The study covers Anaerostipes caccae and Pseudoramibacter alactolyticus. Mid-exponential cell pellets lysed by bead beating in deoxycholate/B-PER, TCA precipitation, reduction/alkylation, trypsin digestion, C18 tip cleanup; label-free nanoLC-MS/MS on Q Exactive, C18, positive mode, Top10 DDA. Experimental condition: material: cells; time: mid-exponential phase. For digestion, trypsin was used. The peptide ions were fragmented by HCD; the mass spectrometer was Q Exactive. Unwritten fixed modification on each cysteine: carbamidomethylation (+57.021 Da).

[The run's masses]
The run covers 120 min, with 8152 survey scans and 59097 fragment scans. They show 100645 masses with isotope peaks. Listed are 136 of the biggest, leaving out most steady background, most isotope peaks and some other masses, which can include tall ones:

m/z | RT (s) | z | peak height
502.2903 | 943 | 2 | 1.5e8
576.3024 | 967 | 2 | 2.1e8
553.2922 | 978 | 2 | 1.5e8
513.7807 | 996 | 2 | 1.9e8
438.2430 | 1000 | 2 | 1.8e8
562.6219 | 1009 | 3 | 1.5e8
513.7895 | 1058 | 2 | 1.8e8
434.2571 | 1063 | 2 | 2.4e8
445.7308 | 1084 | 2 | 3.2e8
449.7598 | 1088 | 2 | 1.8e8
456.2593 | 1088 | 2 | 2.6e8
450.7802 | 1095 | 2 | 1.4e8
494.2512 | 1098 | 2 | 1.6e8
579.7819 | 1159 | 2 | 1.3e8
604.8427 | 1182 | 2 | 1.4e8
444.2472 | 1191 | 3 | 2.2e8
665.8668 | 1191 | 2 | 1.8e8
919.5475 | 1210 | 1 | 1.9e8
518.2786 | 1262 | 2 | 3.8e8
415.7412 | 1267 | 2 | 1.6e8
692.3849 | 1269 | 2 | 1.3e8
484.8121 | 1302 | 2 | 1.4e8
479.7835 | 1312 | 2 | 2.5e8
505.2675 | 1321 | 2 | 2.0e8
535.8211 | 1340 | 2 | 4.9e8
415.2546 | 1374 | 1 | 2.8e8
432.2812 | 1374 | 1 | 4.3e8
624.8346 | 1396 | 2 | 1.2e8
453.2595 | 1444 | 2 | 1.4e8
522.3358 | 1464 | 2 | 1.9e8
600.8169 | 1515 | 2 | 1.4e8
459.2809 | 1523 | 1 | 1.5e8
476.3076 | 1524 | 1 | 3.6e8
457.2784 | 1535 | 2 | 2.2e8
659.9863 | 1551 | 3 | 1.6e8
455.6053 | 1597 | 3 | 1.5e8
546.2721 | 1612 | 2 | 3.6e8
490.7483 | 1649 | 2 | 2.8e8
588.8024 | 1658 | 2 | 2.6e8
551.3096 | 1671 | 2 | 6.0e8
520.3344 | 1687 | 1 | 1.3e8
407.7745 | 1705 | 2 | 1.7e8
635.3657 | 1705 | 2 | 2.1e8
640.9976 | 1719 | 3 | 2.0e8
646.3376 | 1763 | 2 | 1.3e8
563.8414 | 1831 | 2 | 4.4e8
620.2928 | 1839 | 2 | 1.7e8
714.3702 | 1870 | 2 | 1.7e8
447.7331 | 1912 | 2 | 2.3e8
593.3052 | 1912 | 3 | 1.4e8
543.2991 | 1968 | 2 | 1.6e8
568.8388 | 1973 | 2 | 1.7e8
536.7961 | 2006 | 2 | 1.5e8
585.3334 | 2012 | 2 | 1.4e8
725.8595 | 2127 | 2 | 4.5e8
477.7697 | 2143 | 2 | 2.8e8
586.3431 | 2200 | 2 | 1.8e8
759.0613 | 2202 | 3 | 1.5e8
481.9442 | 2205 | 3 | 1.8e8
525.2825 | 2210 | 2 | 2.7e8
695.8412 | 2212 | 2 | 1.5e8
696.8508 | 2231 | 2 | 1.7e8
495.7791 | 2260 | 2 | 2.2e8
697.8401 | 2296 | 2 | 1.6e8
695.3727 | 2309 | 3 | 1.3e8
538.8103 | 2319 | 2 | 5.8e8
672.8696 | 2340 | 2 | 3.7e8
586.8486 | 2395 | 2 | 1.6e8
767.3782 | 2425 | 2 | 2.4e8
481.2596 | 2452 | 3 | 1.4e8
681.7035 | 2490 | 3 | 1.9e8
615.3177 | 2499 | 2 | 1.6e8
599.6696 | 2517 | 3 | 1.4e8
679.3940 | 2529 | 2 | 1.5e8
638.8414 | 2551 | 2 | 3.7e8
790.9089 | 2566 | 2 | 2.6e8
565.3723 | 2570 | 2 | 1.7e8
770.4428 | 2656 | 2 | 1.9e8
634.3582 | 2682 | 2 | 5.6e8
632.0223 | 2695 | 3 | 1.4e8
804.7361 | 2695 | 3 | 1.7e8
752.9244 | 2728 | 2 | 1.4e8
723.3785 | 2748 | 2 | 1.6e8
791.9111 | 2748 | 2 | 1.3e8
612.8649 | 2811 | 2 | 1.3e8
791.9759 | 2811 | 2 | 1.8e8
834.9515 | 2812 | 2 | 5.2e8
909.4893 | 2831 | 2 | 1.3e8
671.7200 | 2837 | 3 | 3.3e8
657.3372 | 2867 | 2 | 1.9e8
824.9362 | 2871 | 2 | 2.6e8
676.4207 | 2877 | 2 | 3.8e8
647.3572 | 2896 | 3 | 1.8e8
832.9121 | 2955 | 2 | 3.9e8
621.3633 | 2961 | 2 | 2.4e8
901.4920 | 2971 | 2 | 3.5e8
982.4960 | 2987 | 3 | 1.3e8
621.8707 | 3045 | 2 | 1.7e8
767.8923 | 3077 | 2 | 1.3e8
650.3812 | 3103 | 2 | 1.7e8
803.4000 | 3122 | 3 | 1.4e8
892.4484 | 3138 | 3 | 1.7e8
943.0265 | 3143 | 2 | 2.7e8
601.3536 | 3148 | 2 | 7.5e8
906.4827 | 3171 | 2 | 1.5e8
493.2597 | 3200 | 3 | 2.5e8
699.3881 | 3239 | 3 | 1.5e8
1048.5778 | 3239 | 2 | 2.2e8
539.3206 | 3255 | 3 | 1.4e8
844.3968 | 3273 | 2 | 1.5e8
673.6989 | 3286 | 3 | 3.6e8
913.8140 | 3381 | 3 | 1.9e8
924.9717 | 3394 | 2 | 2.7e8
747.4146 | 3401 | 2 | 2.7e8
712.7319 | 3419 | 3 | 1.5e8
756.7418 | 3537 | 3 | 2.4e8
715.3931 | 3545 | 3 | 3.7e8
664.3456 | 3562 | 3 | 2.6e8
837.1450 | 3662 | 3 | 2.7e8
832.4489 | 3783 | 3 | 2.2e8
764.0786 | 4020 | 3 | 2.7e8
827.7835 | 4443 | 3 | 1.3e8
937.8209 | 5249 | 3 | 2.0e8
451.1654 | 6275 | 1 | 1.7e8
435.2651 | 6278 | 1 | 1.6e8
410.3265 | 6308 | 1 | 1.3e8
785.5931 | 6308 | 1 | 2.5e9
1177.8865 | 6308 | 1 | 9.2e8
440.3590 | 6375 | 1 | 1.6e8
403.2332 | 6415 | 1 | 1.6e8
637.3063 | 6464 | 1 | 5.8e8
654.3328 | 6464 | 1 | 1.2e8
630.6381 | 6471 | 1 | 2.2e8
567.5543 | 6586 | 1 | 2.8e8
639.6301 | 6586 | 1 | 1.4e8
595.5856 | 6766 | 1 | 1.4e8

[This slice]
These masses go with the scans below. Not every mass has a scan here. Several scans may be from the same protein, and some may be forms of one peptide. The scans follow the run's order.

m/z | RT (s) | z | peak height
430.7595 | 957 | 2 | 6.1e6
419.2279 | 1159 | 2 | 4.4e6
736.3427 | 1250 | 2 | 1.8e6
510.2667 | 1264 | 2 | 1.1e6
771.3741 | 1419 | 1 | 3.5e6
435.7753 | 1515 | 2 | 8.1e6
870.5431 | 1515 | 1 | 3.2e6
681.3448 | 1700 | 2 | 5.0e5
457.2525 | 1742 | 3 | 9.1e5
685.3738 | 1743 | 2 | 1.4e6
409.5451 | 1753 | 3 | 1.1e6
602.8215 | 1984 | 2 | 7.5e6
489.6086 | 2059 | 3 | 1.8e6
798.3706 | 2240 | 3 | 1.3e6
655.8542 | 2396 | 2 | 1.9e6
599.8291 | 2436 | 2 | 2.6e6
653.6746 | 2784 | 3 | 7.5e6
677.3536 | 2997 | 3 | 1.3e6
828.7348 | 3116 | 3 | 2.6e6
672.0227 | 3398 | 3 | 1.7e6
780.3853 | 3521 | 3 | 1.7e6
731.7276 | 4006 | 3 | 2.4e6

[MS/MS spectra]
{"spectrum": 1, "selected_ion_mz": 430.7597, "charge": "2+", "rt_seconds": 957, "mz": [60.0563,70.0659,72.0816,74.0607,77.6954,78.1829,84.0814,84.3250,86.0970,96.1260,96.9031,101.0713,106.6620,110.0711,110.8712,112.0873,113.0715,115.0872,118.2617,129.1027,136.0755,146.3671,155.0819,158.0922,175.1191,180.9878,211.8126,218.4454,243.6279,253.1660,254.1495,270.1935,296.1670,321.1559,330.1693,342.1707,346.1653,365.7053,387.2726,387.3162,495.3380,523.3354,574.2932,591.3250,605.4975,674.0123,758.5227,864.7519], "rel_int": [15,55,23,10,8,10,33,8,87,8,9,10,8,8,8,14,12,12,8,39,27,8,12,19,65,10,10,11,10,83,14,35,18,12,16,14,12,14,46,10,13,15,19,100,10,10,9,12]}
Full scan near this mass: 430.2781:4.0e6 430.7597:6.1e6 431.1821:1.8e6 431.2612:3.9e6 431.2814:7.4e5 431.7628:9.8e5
Fragment matches: nothing assigned
Proposed sequence: no reliable match

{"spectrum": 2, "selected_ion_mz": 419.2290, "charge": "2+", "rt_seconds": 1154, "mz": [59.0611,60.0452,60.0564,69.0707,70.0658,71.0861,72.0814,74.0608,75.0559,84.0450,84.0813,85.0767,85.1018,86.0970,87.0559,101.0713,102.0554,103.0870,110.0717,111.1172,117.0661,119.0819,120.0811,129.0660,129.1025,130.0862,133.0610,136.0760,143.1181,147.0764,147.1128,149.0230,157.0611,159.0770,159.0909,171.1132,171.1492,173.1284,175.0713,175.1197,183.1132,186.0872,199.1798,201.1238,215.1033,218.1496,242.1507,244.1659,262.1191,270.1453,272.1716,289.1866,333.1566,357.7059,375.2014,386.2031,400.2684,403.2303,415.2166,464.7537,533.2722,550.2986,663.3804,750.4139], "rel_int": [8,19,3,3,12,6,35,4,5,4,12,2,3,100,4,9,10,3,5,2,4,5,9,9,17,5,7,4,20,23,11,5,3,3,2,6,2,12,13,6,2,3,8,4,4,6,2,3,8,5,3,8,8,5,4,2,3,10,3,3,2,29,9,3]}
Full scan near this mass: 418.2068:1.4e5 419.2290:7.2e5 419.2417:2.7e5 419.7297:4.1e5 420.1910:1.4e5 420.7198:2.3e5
Fragment matches: 86.0970 = imm(L/I), 550.2986 = y5, 147.0764 = a2, 60.0452 = a1, 129.1025 = y1-H2O, 175.0713 = b2, 84.0813 = imm(K-NH3), 147.1128 = y1, 403.2303 = y4, 663.3804 = y6, 120.0811 = imm(F), 333.1566 = int. FNA, 289.1866 = y3, 262.1191 = int. FN, 218.1496 = y2, 130.0862 = y1-NH3, 270.1453 = b3-H2O, 87.0559 = imm(N), 201.1238 = y2-NH3, 375.2014 = int. IFN, 186.0872 = int. NA, 750.4139 = y7, 157.0611 = b2-H2O, 533.2722 = y5-NH3, 386.2031 = y4-NH3
Proposed sequence: SSIFNAAK (confidence 99%)
Protein: Tail sheath protein subtilisin-like domain-containing protein (ANACAC_00611, B0MAN6, Anaerostipes caccae)

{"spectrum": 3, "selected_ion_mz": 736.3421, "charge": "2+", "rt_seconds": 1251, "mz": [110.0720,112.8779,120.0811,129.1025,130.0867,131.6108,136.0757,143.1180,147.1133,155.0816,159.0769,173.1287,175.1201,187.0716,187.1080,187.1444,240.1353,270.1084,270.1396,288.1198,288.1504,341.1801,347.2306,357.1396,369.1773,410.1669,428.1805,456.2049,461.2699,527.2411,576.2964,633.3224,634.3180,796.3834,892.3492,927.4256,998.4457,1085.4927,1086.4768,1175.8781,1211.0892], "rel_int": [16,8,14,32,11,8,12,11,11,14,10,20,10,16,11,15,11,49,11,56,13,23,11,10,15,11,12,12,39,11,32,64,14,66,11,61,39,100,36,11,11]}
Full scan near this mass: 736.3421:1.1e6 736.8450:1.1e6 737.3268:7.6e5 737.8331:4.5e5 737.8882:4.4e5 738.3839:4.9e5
Fragment matches: 1085.4927 = y11, 796.3834 = y8, 633.3224 = y7, 927.4256 = y9, 288.1198 = b3, 270.1084 = b3-H2O, 461.2699 = y5, 129.1025 = y1-H2O, 576.2964 = y6, 187.0716 = b2, 369.1773 = b4-H2O, 456.2049 = b5-H2O, 136.0757 = imm(Y), 147.1133 = y1, 187.1080 = int. VS, 347.2306 = y3, 527.2411 = b6-H2O, 130.0867 = y1-NH3, 159.0769 = a2
Proposed sequence: ADTVSAMYGN(+0.98)GGTVK (confidence 99%)
Protein: Tail sheath protein subtilisin-like domain-containing protein (ANACAC_00611, B0MAN6, Anaerostipes caccae)

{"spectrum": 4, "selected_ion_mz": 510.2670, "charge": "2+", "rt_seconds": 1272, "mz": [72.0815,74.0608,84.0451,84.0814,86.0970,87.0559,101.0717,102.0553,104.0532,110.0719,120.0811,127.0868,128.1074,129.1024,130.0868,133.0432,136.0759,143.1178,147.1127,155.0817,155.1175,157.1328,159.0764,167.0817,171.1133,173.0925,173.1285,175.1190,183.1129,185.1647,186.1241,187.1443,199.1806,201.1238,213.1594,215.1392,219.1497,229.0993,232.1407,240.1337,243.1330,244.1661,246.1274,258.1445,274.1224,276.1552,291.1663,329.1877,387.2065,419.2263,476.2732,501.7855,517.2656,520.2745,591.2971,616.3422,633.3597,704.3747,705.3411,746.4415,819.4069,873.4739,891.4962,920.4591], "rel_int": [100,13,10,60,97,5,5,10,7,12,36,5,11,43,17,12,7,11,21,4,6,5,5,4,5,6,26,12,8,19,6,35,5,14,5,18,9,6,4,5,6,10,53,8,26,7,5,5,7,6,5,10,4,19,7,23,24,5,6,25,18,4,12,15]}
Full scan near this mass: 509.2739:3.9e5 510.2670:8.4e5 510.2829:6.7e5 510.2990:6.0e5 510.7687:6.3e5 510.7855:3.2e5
Fragment matches: 72.0815 = imm(V), 86.0970 = imm(L/I), 84.0814 = imm(K-NH3), 129.1024 = y1-H2O, 173.1285 = a2, 147.1127 = y1, 819.4069 = y7, 130.0868 = y1-NH3, 920.4591 = y8, 201.1238 = b2, 74.0608 = imm(T), 84.0451 = imm(E-H2O), 102.0553 = imm(E), 183.1129 = b2-H2O, 258.1445 = y2-H2O, 276.1552 = y2, 591.2971 = y5, 704.3747 = y6, 476.2732 = y4
Proposed sequence: VTDLDSLEK (confidence 99%)
Protein: Tail sheath protein subtilisin-like domain-containing protein (ANACAC_00611, B0MAN6, Anaerostipes caccae)
Likely co-fragmented peptide: CLIITGAGSK [z=2] - 274.1224 = b2, 291.1663 = y3, 387.2065 = b3, 419.2263 = y5, 520.2745 = y6, 633.3597 = y7, 746.4415 = y8

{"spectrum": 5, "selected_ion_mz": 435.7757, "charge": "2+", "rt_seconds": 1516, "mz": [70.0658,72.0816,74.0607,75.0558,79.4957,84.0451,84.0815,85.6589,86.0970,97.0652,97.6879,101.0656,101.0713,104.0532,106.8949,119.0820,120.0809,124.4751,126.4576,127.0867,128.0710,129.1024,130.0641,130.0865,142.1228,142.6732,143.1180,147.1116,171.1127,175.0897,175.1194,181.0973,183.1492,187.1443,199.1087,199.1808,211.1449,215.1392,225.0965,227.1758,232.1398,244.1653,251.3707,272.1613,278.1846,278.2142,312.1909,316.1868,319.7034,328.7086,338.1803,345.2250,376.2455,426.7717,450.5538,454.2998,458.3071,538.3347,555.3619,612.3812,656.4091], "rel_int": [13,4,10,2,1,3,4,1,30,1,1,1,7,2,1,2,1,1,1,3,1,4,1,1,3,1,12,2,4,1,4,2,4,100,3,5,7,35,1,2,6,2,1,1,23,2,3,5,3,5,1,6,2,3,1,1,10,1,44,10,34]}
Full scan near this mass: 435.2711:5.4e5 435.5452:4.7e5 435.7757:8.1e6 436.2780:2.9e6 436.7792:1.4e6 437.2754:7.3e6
Fragment matches: 187.1443 = a2, 555.3619 = y5, 215.1392 = b2, 656.4091 = y6, 86.0970 = imm(L/I), 278.1846 = y5++, 70.0658 = imm(P), 143.1180 = int. IG-CO, 74.0607 = a1, 458.3071 = y4, 211.1449 = int. PL, 345.2250 = y3, 232.1398 = y2, 328.7086 = y6++, 199.1808 = int. LI-CO, 316.1868 = b3, 171.1127 = int. IG, 175.1194 = y1, 183.1492 = int. PL-CO, 319.7034 = y6-H2O++, 199.1087 = int. TP, 312.1909 = int. ITP, 426.7717 = precursor-H2O++, 376.2455 = y7-H2O++, 227.1758 = int. LI, 181.0973 = int. TP-H2O, 538.3347 = y5-NH3
Proposed sequence: TITPLIGR (confidence 99%)
Protein: Tail sheath protein subtilisin-like domain-containing protein (ANACAC_00611, B0MAN6, Anaerostipes caccae)

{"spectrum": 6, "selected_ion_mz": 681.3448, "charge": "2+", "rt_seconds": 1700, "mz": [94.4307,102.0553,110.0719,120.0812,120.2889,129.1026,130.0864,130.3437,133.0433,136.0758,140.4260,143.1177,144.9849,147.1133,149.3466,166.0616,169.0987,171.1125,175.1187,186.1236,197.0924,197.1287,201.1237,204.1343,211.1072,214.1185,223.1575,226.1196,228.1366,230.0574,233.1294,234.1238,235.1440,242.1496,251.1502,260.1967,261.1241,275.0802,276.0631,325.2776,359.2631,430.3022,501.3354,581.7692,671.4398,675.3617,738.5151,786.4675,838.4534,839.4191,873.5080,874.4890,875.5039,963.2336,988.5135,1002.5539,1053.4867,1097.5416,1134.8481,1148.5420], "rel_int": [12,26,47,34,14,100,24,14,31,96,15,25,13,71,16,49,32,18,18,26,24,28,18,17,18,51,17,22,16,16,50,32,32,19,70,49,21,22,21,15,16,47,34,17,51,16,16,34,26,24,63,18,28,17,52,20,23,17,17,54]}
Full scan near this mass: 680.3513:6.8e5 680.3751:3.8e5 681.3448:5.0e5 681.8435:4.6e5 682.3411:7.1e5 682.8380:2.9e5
Fragment matches: 129.1026 = y1-H2O, 147.1133 = y1, 873.5080 = y9, 1148.5420 = y11, 988.5135 = y10, 214.1185 = b2, 671.4398 = y7, 260.1967 = y2, 430.3022 = y4, 501.3354 = y5, 786.4675 = y8, 133.0433 = imm(C(cam)), 186.1236 = a2, 130.0864 = y1-NH3, 197.0924 = b2-NH3, 242.1496 = int. GIA, 359.2631 = y3
Proposed sequence: VNCDSDGIAAVIK (confidence 99%)
Protein: Tail sheath protein subtilisin-like domain-containing protein (ANACAC_00611, B0MAN6, Anaerostipes caccae)

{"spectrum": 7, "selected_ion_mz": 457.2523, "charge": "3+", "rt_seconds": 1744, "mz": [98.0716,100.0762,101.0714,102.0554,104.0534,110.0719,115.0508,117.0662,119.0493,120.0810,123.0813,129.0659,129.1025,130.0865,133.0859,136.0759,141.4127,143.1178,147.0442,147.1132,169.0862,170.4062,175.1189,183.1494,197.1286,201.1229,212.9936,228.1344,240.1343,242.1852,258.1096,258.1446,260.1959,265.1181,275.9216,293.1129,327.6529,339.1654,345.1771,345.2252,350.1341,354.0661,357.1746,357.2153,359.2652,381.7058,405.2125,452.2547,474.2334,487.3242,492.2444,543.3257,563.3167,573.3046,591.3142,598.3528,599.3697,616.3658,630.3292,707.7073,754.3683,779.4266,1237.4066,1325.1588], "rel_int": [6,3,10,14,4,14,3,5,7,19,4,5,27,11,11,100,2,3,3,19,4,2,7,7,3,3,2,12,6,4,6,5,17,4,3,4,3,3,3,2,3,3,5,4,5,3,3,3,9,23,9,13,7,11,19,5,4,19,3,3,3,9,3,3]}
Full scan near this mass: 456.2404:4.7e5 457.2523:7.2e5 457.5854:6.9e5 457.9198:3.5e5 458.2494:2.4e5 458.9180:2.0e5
Fragment matches: 136.0759 = imm(Y), 129.1025 = y1-H2O, 487.3242 = y5, 147.1132 = y1, 120.0810 = imm(F), 616.3658 = y6, 591.3142 = b5, 260.1959 = y2, 102.0554 = imm(E), 228.1344 = int. GAV, 130.0865 = y1-NH3, 573.3046 = b5-H2O, 101.0714 = int. GA-CO, 779.4266 = y7, 474.2334 = b4-H2O, 492.2444 = b4, 563.3167 = a5, 240.1343 = b2-H2O, 258.1096 = int. EGA, 258.1446 = b2, 359.2652 = y3, 129.0659 = int. GA, 598.3528 = y6-H2O, 357.1746 = int. EGAV, 265.1181 = int. YE-CO, 293.1129 = int. YE, 242.1852 = y2-H2O, 350.1341 = int. YEG, 381.7058 = y7-NH3++, 754.3683 = b6, 405.2125 = b3
Proposed sequence: KEFSVYEGAVLK (confidence 99%)
Protein: Tail sheath protein subtilisin-like domain-containing protein (ANACAC_00611, B0MAN6, Anaerostipes caccae)

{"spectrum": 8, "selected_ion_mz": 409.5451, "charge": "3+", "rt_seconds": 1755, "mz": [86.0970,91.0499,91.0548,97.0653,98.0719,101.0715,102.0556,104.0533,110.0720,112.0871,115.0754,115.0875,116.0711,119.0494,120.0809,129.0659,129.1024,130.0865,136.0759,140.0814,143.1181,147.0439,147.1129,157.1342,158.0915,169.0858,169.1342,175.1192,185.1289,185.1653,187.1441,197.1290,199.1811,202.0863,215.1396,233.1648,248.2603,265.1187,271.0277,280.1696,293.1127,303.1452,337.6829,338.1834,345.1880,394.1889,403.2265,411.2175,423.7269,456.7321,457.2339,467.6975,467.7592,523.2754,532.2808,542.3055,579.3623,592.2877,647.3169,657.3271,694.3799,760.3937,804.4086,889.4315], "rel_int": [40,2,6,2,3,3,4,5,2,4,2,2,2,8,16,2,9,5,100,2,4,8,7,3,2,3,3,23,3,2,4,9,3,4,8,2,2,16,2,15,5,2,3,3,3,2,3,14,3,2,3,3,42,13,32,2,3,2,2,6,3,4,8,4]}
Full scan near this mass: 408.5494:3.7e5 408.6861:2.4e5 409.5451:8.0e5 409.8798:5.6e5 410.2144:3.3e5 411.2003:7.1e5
Fragment matches: 136.0759 = imm(Y), 467.7592 = y7++, 86.0970 = imm(L/I), 532.2808 = y8++, 175.1192 = y1, 265.1187 = a2, 120.0809 = imm(F), 280.1696 = y4++, 411.2175 = y6++, 523.2754 = y8-H2O++, 657.3271 = y5-NH3, 293.1127 = b2, 102.0556 = imm(E), 112.0871 = imm(R-NH3), 403.2265 = y3, 337.6829 = y5++, 542.3055 = y4-NH3, 158.0915 = y1-NH3
Proposed sequence: YEIFDRIDR (confidence 99%)
Protein: Tail sheath protein subtilisin-like domain-containing protein (ANACAC_00611, B0MAN6, Anaerostipes caccae)

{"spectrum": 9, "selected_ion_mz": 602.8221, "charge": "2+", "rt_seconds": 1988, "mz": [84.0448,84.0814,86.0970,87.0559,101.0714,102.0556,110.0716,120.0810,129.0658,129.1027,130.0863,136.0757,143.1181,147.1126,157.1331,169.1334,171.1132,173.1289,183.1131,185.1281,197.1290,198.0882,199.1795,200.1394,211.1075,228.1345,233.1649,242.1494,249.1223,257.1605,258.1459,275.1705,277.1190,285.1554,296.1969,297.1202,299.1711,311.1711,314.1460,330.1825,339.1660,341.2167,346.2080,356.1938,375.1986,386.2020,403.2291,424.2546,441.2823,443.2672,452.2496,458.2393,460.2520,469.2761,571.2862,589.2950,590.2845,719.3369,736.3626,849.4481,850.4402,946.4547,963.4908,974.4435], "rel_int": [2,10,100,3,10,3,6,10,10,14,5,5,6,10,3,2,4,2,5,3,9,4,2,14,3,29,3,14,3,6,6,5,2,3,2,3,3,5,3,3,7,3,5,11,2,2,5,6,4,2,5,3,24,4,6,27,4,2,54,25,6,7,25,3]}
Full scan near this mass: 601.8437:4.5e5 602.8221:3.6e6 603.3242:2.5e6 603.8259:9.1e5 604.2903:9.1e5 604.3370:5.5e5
Fragment matches: 86.0970 = imm(L/I), 736.3626 = y7, 228.1345 = int. LN, 589.2950 = y6, 849.4481 = y8, 963.4908 = y9, 460.2520 = y5, 242.1494 = b3, 129.1027 = y1-H2O, 200.1394 = int. LN-CO, 356.1938 = b4, 120.0810 = imm(F), 101.0714 = a2, 147.1126 = y1, 84.0814 = imm(K-NH3), 129.0658 = b2, 339.1660 = b4-NH3, 946.4547 = y9-NH3, 258.1459 = y2-NH3, 257.1605 = y2-H2O, 571.2862 = y6-H2O, 130.0863 = y1-NH3, 275.1705 = y2, 403.2291 = y4, 346.2080 = y3, 452.2496 = b5-NH3, 469.2761 = b5, 441.2823 = a5, 299.1711 = int. ALN, 87.0559 = imm(N), 157.1331 = int. AL-CO, 341.2167 = int. LNL, 314.1460 = int. GGAQ, 249.1223 = int. FE-CO, 185.1281 = int. AL, 102.0556 = imm(E), 719.3369 = y7-NH3, 84.0448 = imm(E-H2O), 277.1190 = int. FE, 386.2020 = y4-NH3
Proposed sequence: GALNLFEGGAQK (confidence 99%)
Protein: Tail sheath protein subtilisin-like domain-containing protein (ANACAC_00611, B0MAN6, Anaerostipes caccae)

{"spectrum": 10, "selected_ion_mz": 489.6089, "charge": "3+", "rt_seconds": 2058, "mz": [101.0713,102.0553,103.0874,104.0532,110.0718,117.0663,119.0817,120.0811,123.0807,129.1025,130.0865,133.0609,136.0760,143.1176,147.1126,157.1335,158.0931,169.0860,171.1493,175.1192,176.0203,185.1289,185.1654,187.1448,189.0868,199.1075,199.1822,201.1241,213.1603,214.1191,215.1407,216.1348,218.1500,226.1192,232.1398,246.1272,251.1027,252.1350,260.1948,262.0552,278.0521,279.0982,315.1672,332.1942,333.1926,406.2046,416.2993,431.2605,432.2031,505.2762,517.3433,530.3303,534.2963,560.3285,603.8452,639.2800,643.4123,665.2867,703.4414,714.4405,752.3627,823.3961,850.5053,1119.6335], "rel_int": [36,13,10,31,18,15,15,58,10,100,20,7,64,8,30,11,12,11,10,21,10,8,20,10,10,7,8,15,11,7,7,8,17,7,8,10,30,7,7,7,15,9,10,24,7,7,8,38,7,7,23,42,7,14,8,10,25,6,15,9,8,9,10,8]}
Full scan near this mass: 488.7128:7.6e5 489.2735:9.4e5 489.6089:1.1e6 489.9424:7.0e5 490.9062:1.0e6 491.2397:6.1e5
Fragment matches: 136.0760 = imm(Y), 120.0811 = imm(F), 517.3433 = y4, 175.1192 = y1, 703.4414 = y6, 560.3285 = y10++, 158.0931 = y1-NH3, 850.5053 = y7, 603.8452 = y11++, 416.2993 = y3, 1119.6335 = y10
Proposed sequence: YPSPTAFSVTLKR (confidence 75%)
Protein: Tail sheath protein subtilisin-like domain-containing protein (ANACAC_00611, B0MAN6, Anaerostipes caccae), if the peptide is right

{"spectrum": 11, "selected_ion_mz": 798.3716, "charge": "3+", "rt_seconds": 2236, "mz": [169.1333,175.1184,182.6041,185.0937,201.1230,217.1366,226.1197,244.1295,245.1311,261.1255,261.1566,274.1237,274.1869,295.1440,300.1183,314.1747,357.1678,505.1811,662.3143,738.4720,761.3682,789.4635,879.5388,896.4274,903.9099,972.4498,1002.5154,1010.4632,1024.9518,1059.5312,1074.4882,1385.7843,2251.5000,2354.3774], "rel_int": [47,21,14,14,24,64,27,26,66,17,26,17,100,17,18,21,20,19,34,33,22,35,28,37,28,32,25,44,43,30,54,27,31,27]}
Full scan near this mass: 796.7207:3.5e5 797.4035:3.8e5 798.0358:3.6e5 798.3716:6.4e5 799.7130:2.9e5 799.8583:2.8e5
Fragment matches: 274.1869 = y2, 245.1311 = b2, 217.1366 = a2, 1074.4882 = y19++, 1010.4632 = b9, 1024.9518 = y18++, 896.4274 = y8, 662.3143 = y6, 244.1295 = int. DK, 175.1184 = y1, 295.1440 = int. FF
Proposed sequence: LMVGADFFEDKENPHGTDDVR at M+1 (confidence 90%)
Protein: Tail sheath protein subtilisin-like domain-containing protein (ANACAC_00611, B0MAN6, Anaerostipes caccae)

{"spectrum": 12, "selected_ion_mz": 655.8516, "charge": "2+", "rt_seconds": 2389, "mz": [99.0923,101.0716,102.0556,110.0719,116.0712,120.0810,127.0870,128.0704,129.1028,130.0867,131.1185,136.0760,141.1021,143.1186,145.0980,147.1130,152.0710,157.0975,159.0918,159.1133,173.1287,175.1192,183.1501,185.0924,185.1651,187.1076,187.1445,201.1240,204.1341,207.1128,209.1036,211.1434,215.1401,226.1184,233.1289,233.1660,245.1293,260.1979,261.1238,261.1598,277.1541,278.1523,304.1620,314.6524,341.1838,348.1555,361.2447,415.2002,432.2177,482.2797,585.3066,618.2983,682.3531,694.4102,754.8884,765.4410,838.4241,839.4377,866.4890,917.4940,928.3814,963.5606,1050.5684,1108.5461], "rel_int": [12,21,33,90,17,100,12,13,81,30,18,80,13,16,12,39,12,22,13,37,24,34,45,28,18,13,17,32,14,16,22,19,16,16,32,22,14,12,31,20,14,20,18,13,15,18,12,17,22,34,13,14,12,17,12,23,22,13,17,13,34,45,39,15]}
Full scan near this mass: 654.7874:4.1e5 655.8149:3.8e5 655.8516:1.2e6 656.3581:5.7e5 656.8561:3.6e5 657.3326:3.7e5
Fragment matches: 120.0810 = imm(F), 129.1028 = y1-H2O, 136.0760 = imm(Y), 963.5606 = y9, 1050.5684 = y10, 147.1130 = y1, 482.2797 = y9++, 233.1289 = a2, 261.1238 = b2, 130.0867 = y1-NH3, 765.4410 = y7, 348.1555 = b3, 694.4102 = y6, 866.4890 = y8, 260.1979 = y2, 361.2447 = y3
Proposed sequence: YPSPTAFSVTLK (confidence 90%)
Protein: Tail sheath protein subtilisin-like domain-containing protein (ANACAC_00611, B0MAN6, Anaerostipes caccae)

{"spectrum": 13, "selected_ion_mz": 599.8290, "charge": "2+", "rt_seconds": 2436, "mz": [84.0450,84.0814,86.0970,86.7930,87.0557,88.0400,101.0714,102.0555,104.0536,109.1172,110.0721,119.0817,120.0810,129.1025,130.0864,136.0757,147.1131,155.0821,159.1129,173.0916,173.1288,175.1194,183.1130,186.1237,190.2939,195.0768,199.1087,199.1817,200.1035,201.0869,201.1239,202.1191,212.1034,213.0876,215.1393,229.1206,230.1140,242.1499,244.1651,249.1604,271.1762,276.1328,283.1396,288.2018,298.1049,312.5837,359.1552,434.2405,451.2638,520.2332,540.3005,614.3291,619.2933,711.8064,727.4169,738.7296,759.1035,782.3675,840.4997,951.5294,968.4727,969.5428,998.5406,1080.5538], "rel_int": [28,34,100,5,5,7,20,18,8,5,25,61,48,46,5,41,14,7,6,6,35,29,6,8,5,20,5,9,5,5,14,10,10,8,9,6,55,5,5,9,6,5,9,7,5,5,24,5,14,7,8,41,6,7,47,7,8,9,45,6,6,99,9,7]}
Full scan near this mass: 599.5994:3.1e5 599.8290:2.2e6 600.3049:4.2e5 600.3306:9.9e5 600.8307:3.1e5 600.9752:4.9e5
Fragment matches: 86.0970 = imm(L/I), 969.5428 = y7, 230.1140 = b2, 727.4169 = y5, 840.4997 = y6, 614.3291 = y4, 136.0757 = imm(Y), 175.1194 = y1, 84.0450 = imm(E-H2O), 359.1552 = b3, 101.0714 = imm(Q), 102.0555 = imm(E), 451.2638 = y3, 202.1191 = a2, 212.1034 = b2-H2O, 540.3005 = y8-H2O++, 213.0876 = b2-NH3, 288.2018 = y2, 951.5294 = y7-H2O, 271.1762 = y2-NH3, 434.2405 = y3-NH3
Proposed sequence: TQELLYYIR (confidence 99%)
Protein: Metallo-beta-lactamase domain protein (ANACAC_03324, B0MI71, Anaerostipes caccae)

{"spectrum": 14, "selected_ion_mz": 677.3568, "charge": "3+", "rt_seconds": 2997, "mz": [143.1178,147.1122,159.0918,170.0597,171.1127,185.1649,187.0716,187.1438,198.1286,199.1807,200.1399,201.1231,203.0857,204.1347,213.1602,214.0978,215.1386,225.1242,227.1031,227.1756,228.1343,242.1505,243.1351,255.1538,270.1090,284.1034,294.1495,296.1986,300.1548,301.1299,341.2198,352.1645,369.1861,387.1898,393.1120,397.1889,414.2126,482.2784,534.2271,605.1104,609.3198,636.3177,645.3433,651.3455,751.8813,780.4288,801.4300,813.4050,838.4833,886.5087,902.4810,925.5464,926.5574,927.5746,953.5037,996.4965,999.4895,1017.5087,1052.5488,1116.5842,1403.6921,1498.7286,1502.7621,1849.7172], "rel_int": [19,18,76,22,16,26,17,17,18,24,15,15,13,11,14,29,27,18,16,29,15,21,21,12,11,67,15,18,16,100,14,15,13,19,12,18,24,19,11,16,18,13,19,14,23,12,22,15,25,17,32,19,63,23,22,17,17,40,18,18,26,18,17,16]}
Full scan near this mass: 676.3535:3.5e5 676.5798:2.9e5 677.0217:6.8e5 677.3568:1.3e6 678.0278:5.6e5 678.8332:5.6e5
Fragment matches: 301.1299 = b2, 159.0918 = imm(W), 284.1034 = b2-NH3, 1017.5087 = y9, 902.4810 = y8, 1403.6921 = y13, 838.4833 = y8-CH4SO, 414.2126 = b3, 751.8813 = y14++, 953.5037 = y9-CH4SO, 801.4300 = y7, 645.3433 = y5, 387.1898 = int. VADT, 609.3198 = y11++, 147.1122 = y1, 397.1889 = b3-NH3, 1116.5842 = y10, 1502.7621 = y14, 999.4895 = y9-H2O, 294.1495 = y2, 341.2198 = int. NIL
Proposed sequence: WNILVADTVDTGVHTLM(+15.99)K at M+1 (confidence 98%)
Protein: Tail sheath protein subtilisin-like domain-containing protein (ANACAC_00611, B0MAN6, Anaerostipes caccae)

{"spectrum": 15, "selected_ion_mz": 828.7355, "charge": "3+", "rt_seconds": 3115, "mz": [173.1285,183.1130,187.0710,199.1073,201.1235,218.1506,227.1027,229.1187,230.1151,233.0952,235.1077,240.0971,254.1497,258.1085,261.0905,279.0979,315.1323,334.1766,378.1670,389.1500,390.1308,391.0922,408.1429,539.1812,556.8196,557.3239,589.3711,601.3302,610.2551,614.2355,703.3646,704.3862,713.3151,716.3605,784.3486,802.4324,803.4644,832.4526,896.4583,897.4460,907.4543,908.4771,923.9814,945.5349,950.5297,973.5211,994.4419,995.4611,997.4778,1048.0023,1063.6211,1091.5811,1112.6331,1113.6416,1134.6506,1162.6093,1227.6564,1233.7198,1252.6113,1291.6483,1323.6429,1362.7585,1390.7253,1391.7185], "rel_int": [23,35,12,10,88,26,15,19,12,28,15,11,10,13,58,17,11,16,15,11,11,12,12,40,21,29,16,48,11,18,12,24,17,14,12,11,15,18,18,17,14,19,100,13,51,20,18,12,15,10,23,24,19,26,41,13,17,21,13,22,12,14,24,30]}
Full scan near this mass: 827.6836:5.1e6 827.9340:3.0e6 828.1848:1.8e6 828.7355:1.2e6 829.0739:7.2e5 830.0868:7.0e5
Fragment matches: 923.9814 = y17++, 261.0905 = b2, 950.5297 = y8, 1134.6506 = y10, 539.1812 = b4, 233.0952 = a2, 704.3862 = y6, 1063.6211 = y9, 1233.7198 = y11, 973.5211 = y18++, 589.3711 = y5, 803.4644 = y7, 378.1670 = int. YDV, 1362.7585 = y12, 408.1429 = int. EYD, 390.1308 = int. EYD-H2O
Proposed sequence: MEYDVPESGNEVAIFVDTVNKK (confidence 99%)
Protein: Tail sheath protein subtilisin-like domain-containing protein (ANACAC_00611, B0MAN6, Anaerostipes caccae)

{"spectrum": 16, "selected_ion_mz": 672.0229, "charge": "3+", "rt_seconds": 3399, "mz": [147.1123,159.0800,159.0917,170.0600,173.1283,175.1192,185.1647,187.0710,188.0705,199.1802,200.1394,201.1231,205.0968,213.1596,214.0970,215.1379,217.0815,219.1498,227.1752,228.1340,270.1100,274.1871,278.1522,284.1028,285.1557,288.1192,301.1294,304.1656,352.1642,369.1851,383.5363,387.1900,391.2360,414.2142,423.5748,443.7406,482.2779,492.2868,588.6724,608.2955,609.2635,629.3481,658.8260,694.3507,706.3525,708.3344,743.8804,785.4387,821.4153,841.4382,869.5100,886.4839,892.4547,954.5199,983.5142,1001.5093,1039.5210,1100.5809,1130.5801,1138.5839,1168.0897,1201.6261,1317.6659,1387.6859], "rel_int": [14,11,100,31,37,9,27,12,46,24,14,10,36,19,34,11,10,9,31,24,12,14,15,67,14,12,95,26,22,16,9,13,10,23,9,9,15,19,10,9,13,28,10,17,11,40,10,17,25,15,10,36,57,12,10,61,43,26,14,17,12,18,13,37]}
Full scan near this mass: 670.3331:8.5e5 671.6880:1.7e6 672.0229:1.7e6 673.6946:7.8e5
Fragment matches: 159.0917 = imm(W), 301.1294 = b2, 284.1028 = b2-NH3, 1001.5093 = y9, 173.1283 = int. TV-CO, 1387.6859 = y13, 886.4839 = y8, 227.1752 = int. IL, 629.3481 = y5, 185.1647 = int. LV-CO, 1100.5809 = y10, 228.1340 = int. NI, 199.1802 = int. IL-CO, 414.2142 = b3, 213.1596 = int. LV, 492.2868 = y4, 1201.6261 = y11, 785.4387 = y7, 694.3507 = y13++, 278.1522 = y2, 200.1394 = int. NI-CO, 147.1123 = y1, 387.1900 = int. VADT, 270.1100 = int. ADT-H2O, 288.1192 = int. ADT, 187.0710 = int. AD, 215.1379 = int. TL, 983.5142 = y9-H2O, 217.0815 = int. DT, 391.2360 = y3, 743.8804 = y14++, 201.1231 = int. TV, 658.8260 = y12++, 443.7406 = y8++
Proposed sequence: WNILVADTVDTGVHTLMK at M+1 (confidence 99%)
Protein: Tail sheath protein subtilisin-like domain-containing protein (ANACAC_00611, B0MAN6, Anaerostipes caccae)

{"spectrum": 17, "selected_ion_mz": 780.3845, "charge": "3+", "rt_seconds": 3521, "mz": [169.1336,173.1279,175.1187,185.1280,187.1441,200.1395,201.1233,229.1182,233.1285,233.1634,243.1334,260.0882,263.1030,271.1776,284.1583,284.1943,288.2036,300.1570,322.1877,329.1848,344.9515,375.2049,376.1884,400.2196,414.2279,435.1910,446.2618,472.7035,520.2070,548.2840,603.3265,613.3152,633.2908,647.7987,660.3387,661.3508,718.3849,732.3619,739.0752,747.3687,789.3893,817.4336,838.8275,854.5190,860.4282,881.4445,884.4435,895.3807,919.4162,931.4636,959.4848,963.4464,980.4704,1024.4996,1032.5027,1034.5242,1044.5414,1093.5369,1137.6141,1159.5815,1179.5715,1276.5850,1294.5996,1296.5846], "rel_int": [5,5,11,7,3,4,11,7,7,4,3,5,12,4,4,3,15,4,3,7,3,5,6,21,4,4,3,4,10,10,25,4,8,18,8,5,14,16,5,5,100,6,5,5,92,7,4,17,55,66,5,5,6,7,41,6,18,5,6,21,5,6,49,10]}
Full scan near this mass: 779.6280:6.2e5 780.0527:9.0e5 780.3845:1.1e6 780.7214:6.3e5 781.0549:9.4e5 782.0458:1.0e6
Fragment matches: 789.3893 = y6, 860.4282 = y7, 931.4636 = y8, 919.4162 = b9, 1294.5996 = b12, 1032.5027 = b10, 603.3265 = y4, 400.2196 = b4, 1159.5815 = y10, 647.7987 = b12++, 1044.5414 = y9, 732.3619 = y5, 288.2036 = y2, 263.1030 = int. FD, 201.1233 = int. DI-CO, 175.1187 = y1, 520.2070 = int. PYSGD, 660.3387 = b6, 633.2908 = int. PYSGDI, 185.1280 = int. LA, 329.1848 = b3, 229.1182 = int. DI, 376.1884 = int. DIF, 1276.5850 = b12-H2O, 747.3687 = b7, 1179.5715 = b11, 260.0882 = int. SGD, 271.1776 = y2-NH3, 200.1395 = b2, 300.1570 = int. DLA, 243.1334 = int. EL
Proposed sequence: KAEAPYSGDIFDLAAGEWELR at M+1 (confidence 99%)
Protein: Metallo-beta-lactamase domain protein (ANACAC_03324, B0MI71, Anaerostipes caccae)

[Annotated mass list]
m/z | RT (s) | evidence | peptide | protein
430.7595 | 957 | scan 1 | unassigned | -
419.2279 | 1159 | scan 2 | SSIFNAAK | Tail sheath protein subtilisin-like domain-containing protein (B0MAN6)
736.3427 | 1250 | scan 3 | ADTVSAMYGN(+0.98)GGTVK | Tail sheath protein subtilisin-like domain-containing protein (B0MAN6)
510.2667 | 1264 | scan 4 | VTDLDSLEK | Tail sheath protein subtilisin-like domain-containing protein (B0MAN6)
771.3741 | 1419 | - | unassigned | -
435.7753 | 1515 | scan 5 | TITPLIGR | Tail sheath protein subtilisin-like domain-containing protein (B0MAN6)
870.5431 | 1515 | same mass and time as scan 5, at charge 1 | TITPLIGR | Tail sheath protein subtilisin-like domain-containing protein (B0MAN6)
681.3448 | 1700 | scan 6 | VNCDSDGIAAVIK | Tail sheath protein subtilisin-like domain-containing protein (B0MAN6)
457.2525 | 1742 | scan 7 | KEFSVYEGAVLK | Tail sheath protein subtilisin-like domain-containing protein (B0MAN6)
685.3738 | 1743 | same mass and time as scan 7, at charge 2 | KEFSVYEGAVLK | Tail sheath protein subtilisin-like domain-containing protein (B0MAN6)
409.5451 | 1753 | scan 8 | YEIFDRIDR | Tail sheath protein subtilisin-like domain-containing protein (B0MAN6)
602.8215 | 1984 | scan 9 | GALNLFEGGAQK | Tail sheath protein subtilisin-like domain-containing protein (B0MAN6)
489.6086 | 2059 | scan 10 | YPSPTAFSVTLKR (uncertain) | Tail sheath protein subtilisin-like domain-containing protein (B0MAN6), if the peptide is right
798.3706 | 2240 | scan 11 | LMVGADFFEDKENPHGTDDVR at M+1 | Tail sheath protein subtilisin-like domain-containing protein (B0MAN6)
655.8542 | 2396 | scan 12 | YPSPTAFSVTLK | Tail sheath protein subtilisin-like domain-containing protein (B0MAN6)
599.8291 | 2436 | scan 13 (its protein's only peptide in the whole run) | TQELLYYIR | Metallo-beta-lactamase domain protein (B0MI71) (rests on one peptide)
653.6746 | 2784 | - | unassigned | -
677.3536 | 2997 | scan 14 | WNILVADTVDTGVHTLM(+15.99)K at M+1 | Tail sheath protein subtilisin-like domain-containing protein (B0MAN6)
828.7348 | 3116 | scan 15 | MEYDVPESGNEVAIFVDTVNKK | Tail sheath protein subtilisin-like domain-containing protein (B0MAN6)
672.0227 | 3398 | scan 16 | WNILVADTVDTGVHTLMK at M+1 | Tail sheath protein subtilisin-like domain-containing protein (B0MAN6)
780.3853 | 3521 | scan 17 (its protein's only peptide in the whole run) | KAEAPYSGDIFDLAAGEWELR at M+1 | Metallo-beta-lactamase domain protein (B0MI71) (rests on one peptide)
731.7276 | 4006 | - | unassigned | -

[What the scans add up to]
- Scans 2, 3, 4, 5, 6, 7, 8, 9, 11, 12, 14, 15 and 16: 12 peptides of Tail sheath protein subtilisin-like domain-containing protein (ANACAC_00611, B0MAN6, Anaerostipes caccae). These scans cover residues 56-82, 114-125, 134-145, 148-177, 218-235, 381-410, 425-445 and 450-458 of its 471 residues. Scan 10 may belong here too.
- Scans 13 and 17: 2 peptides of Metallo-beta-lactamase domain protein (ANACAC_03324, B0MI71, Anaerostipes caccae). These scans cover residues 252-260 and 454-474 of its 535 residues.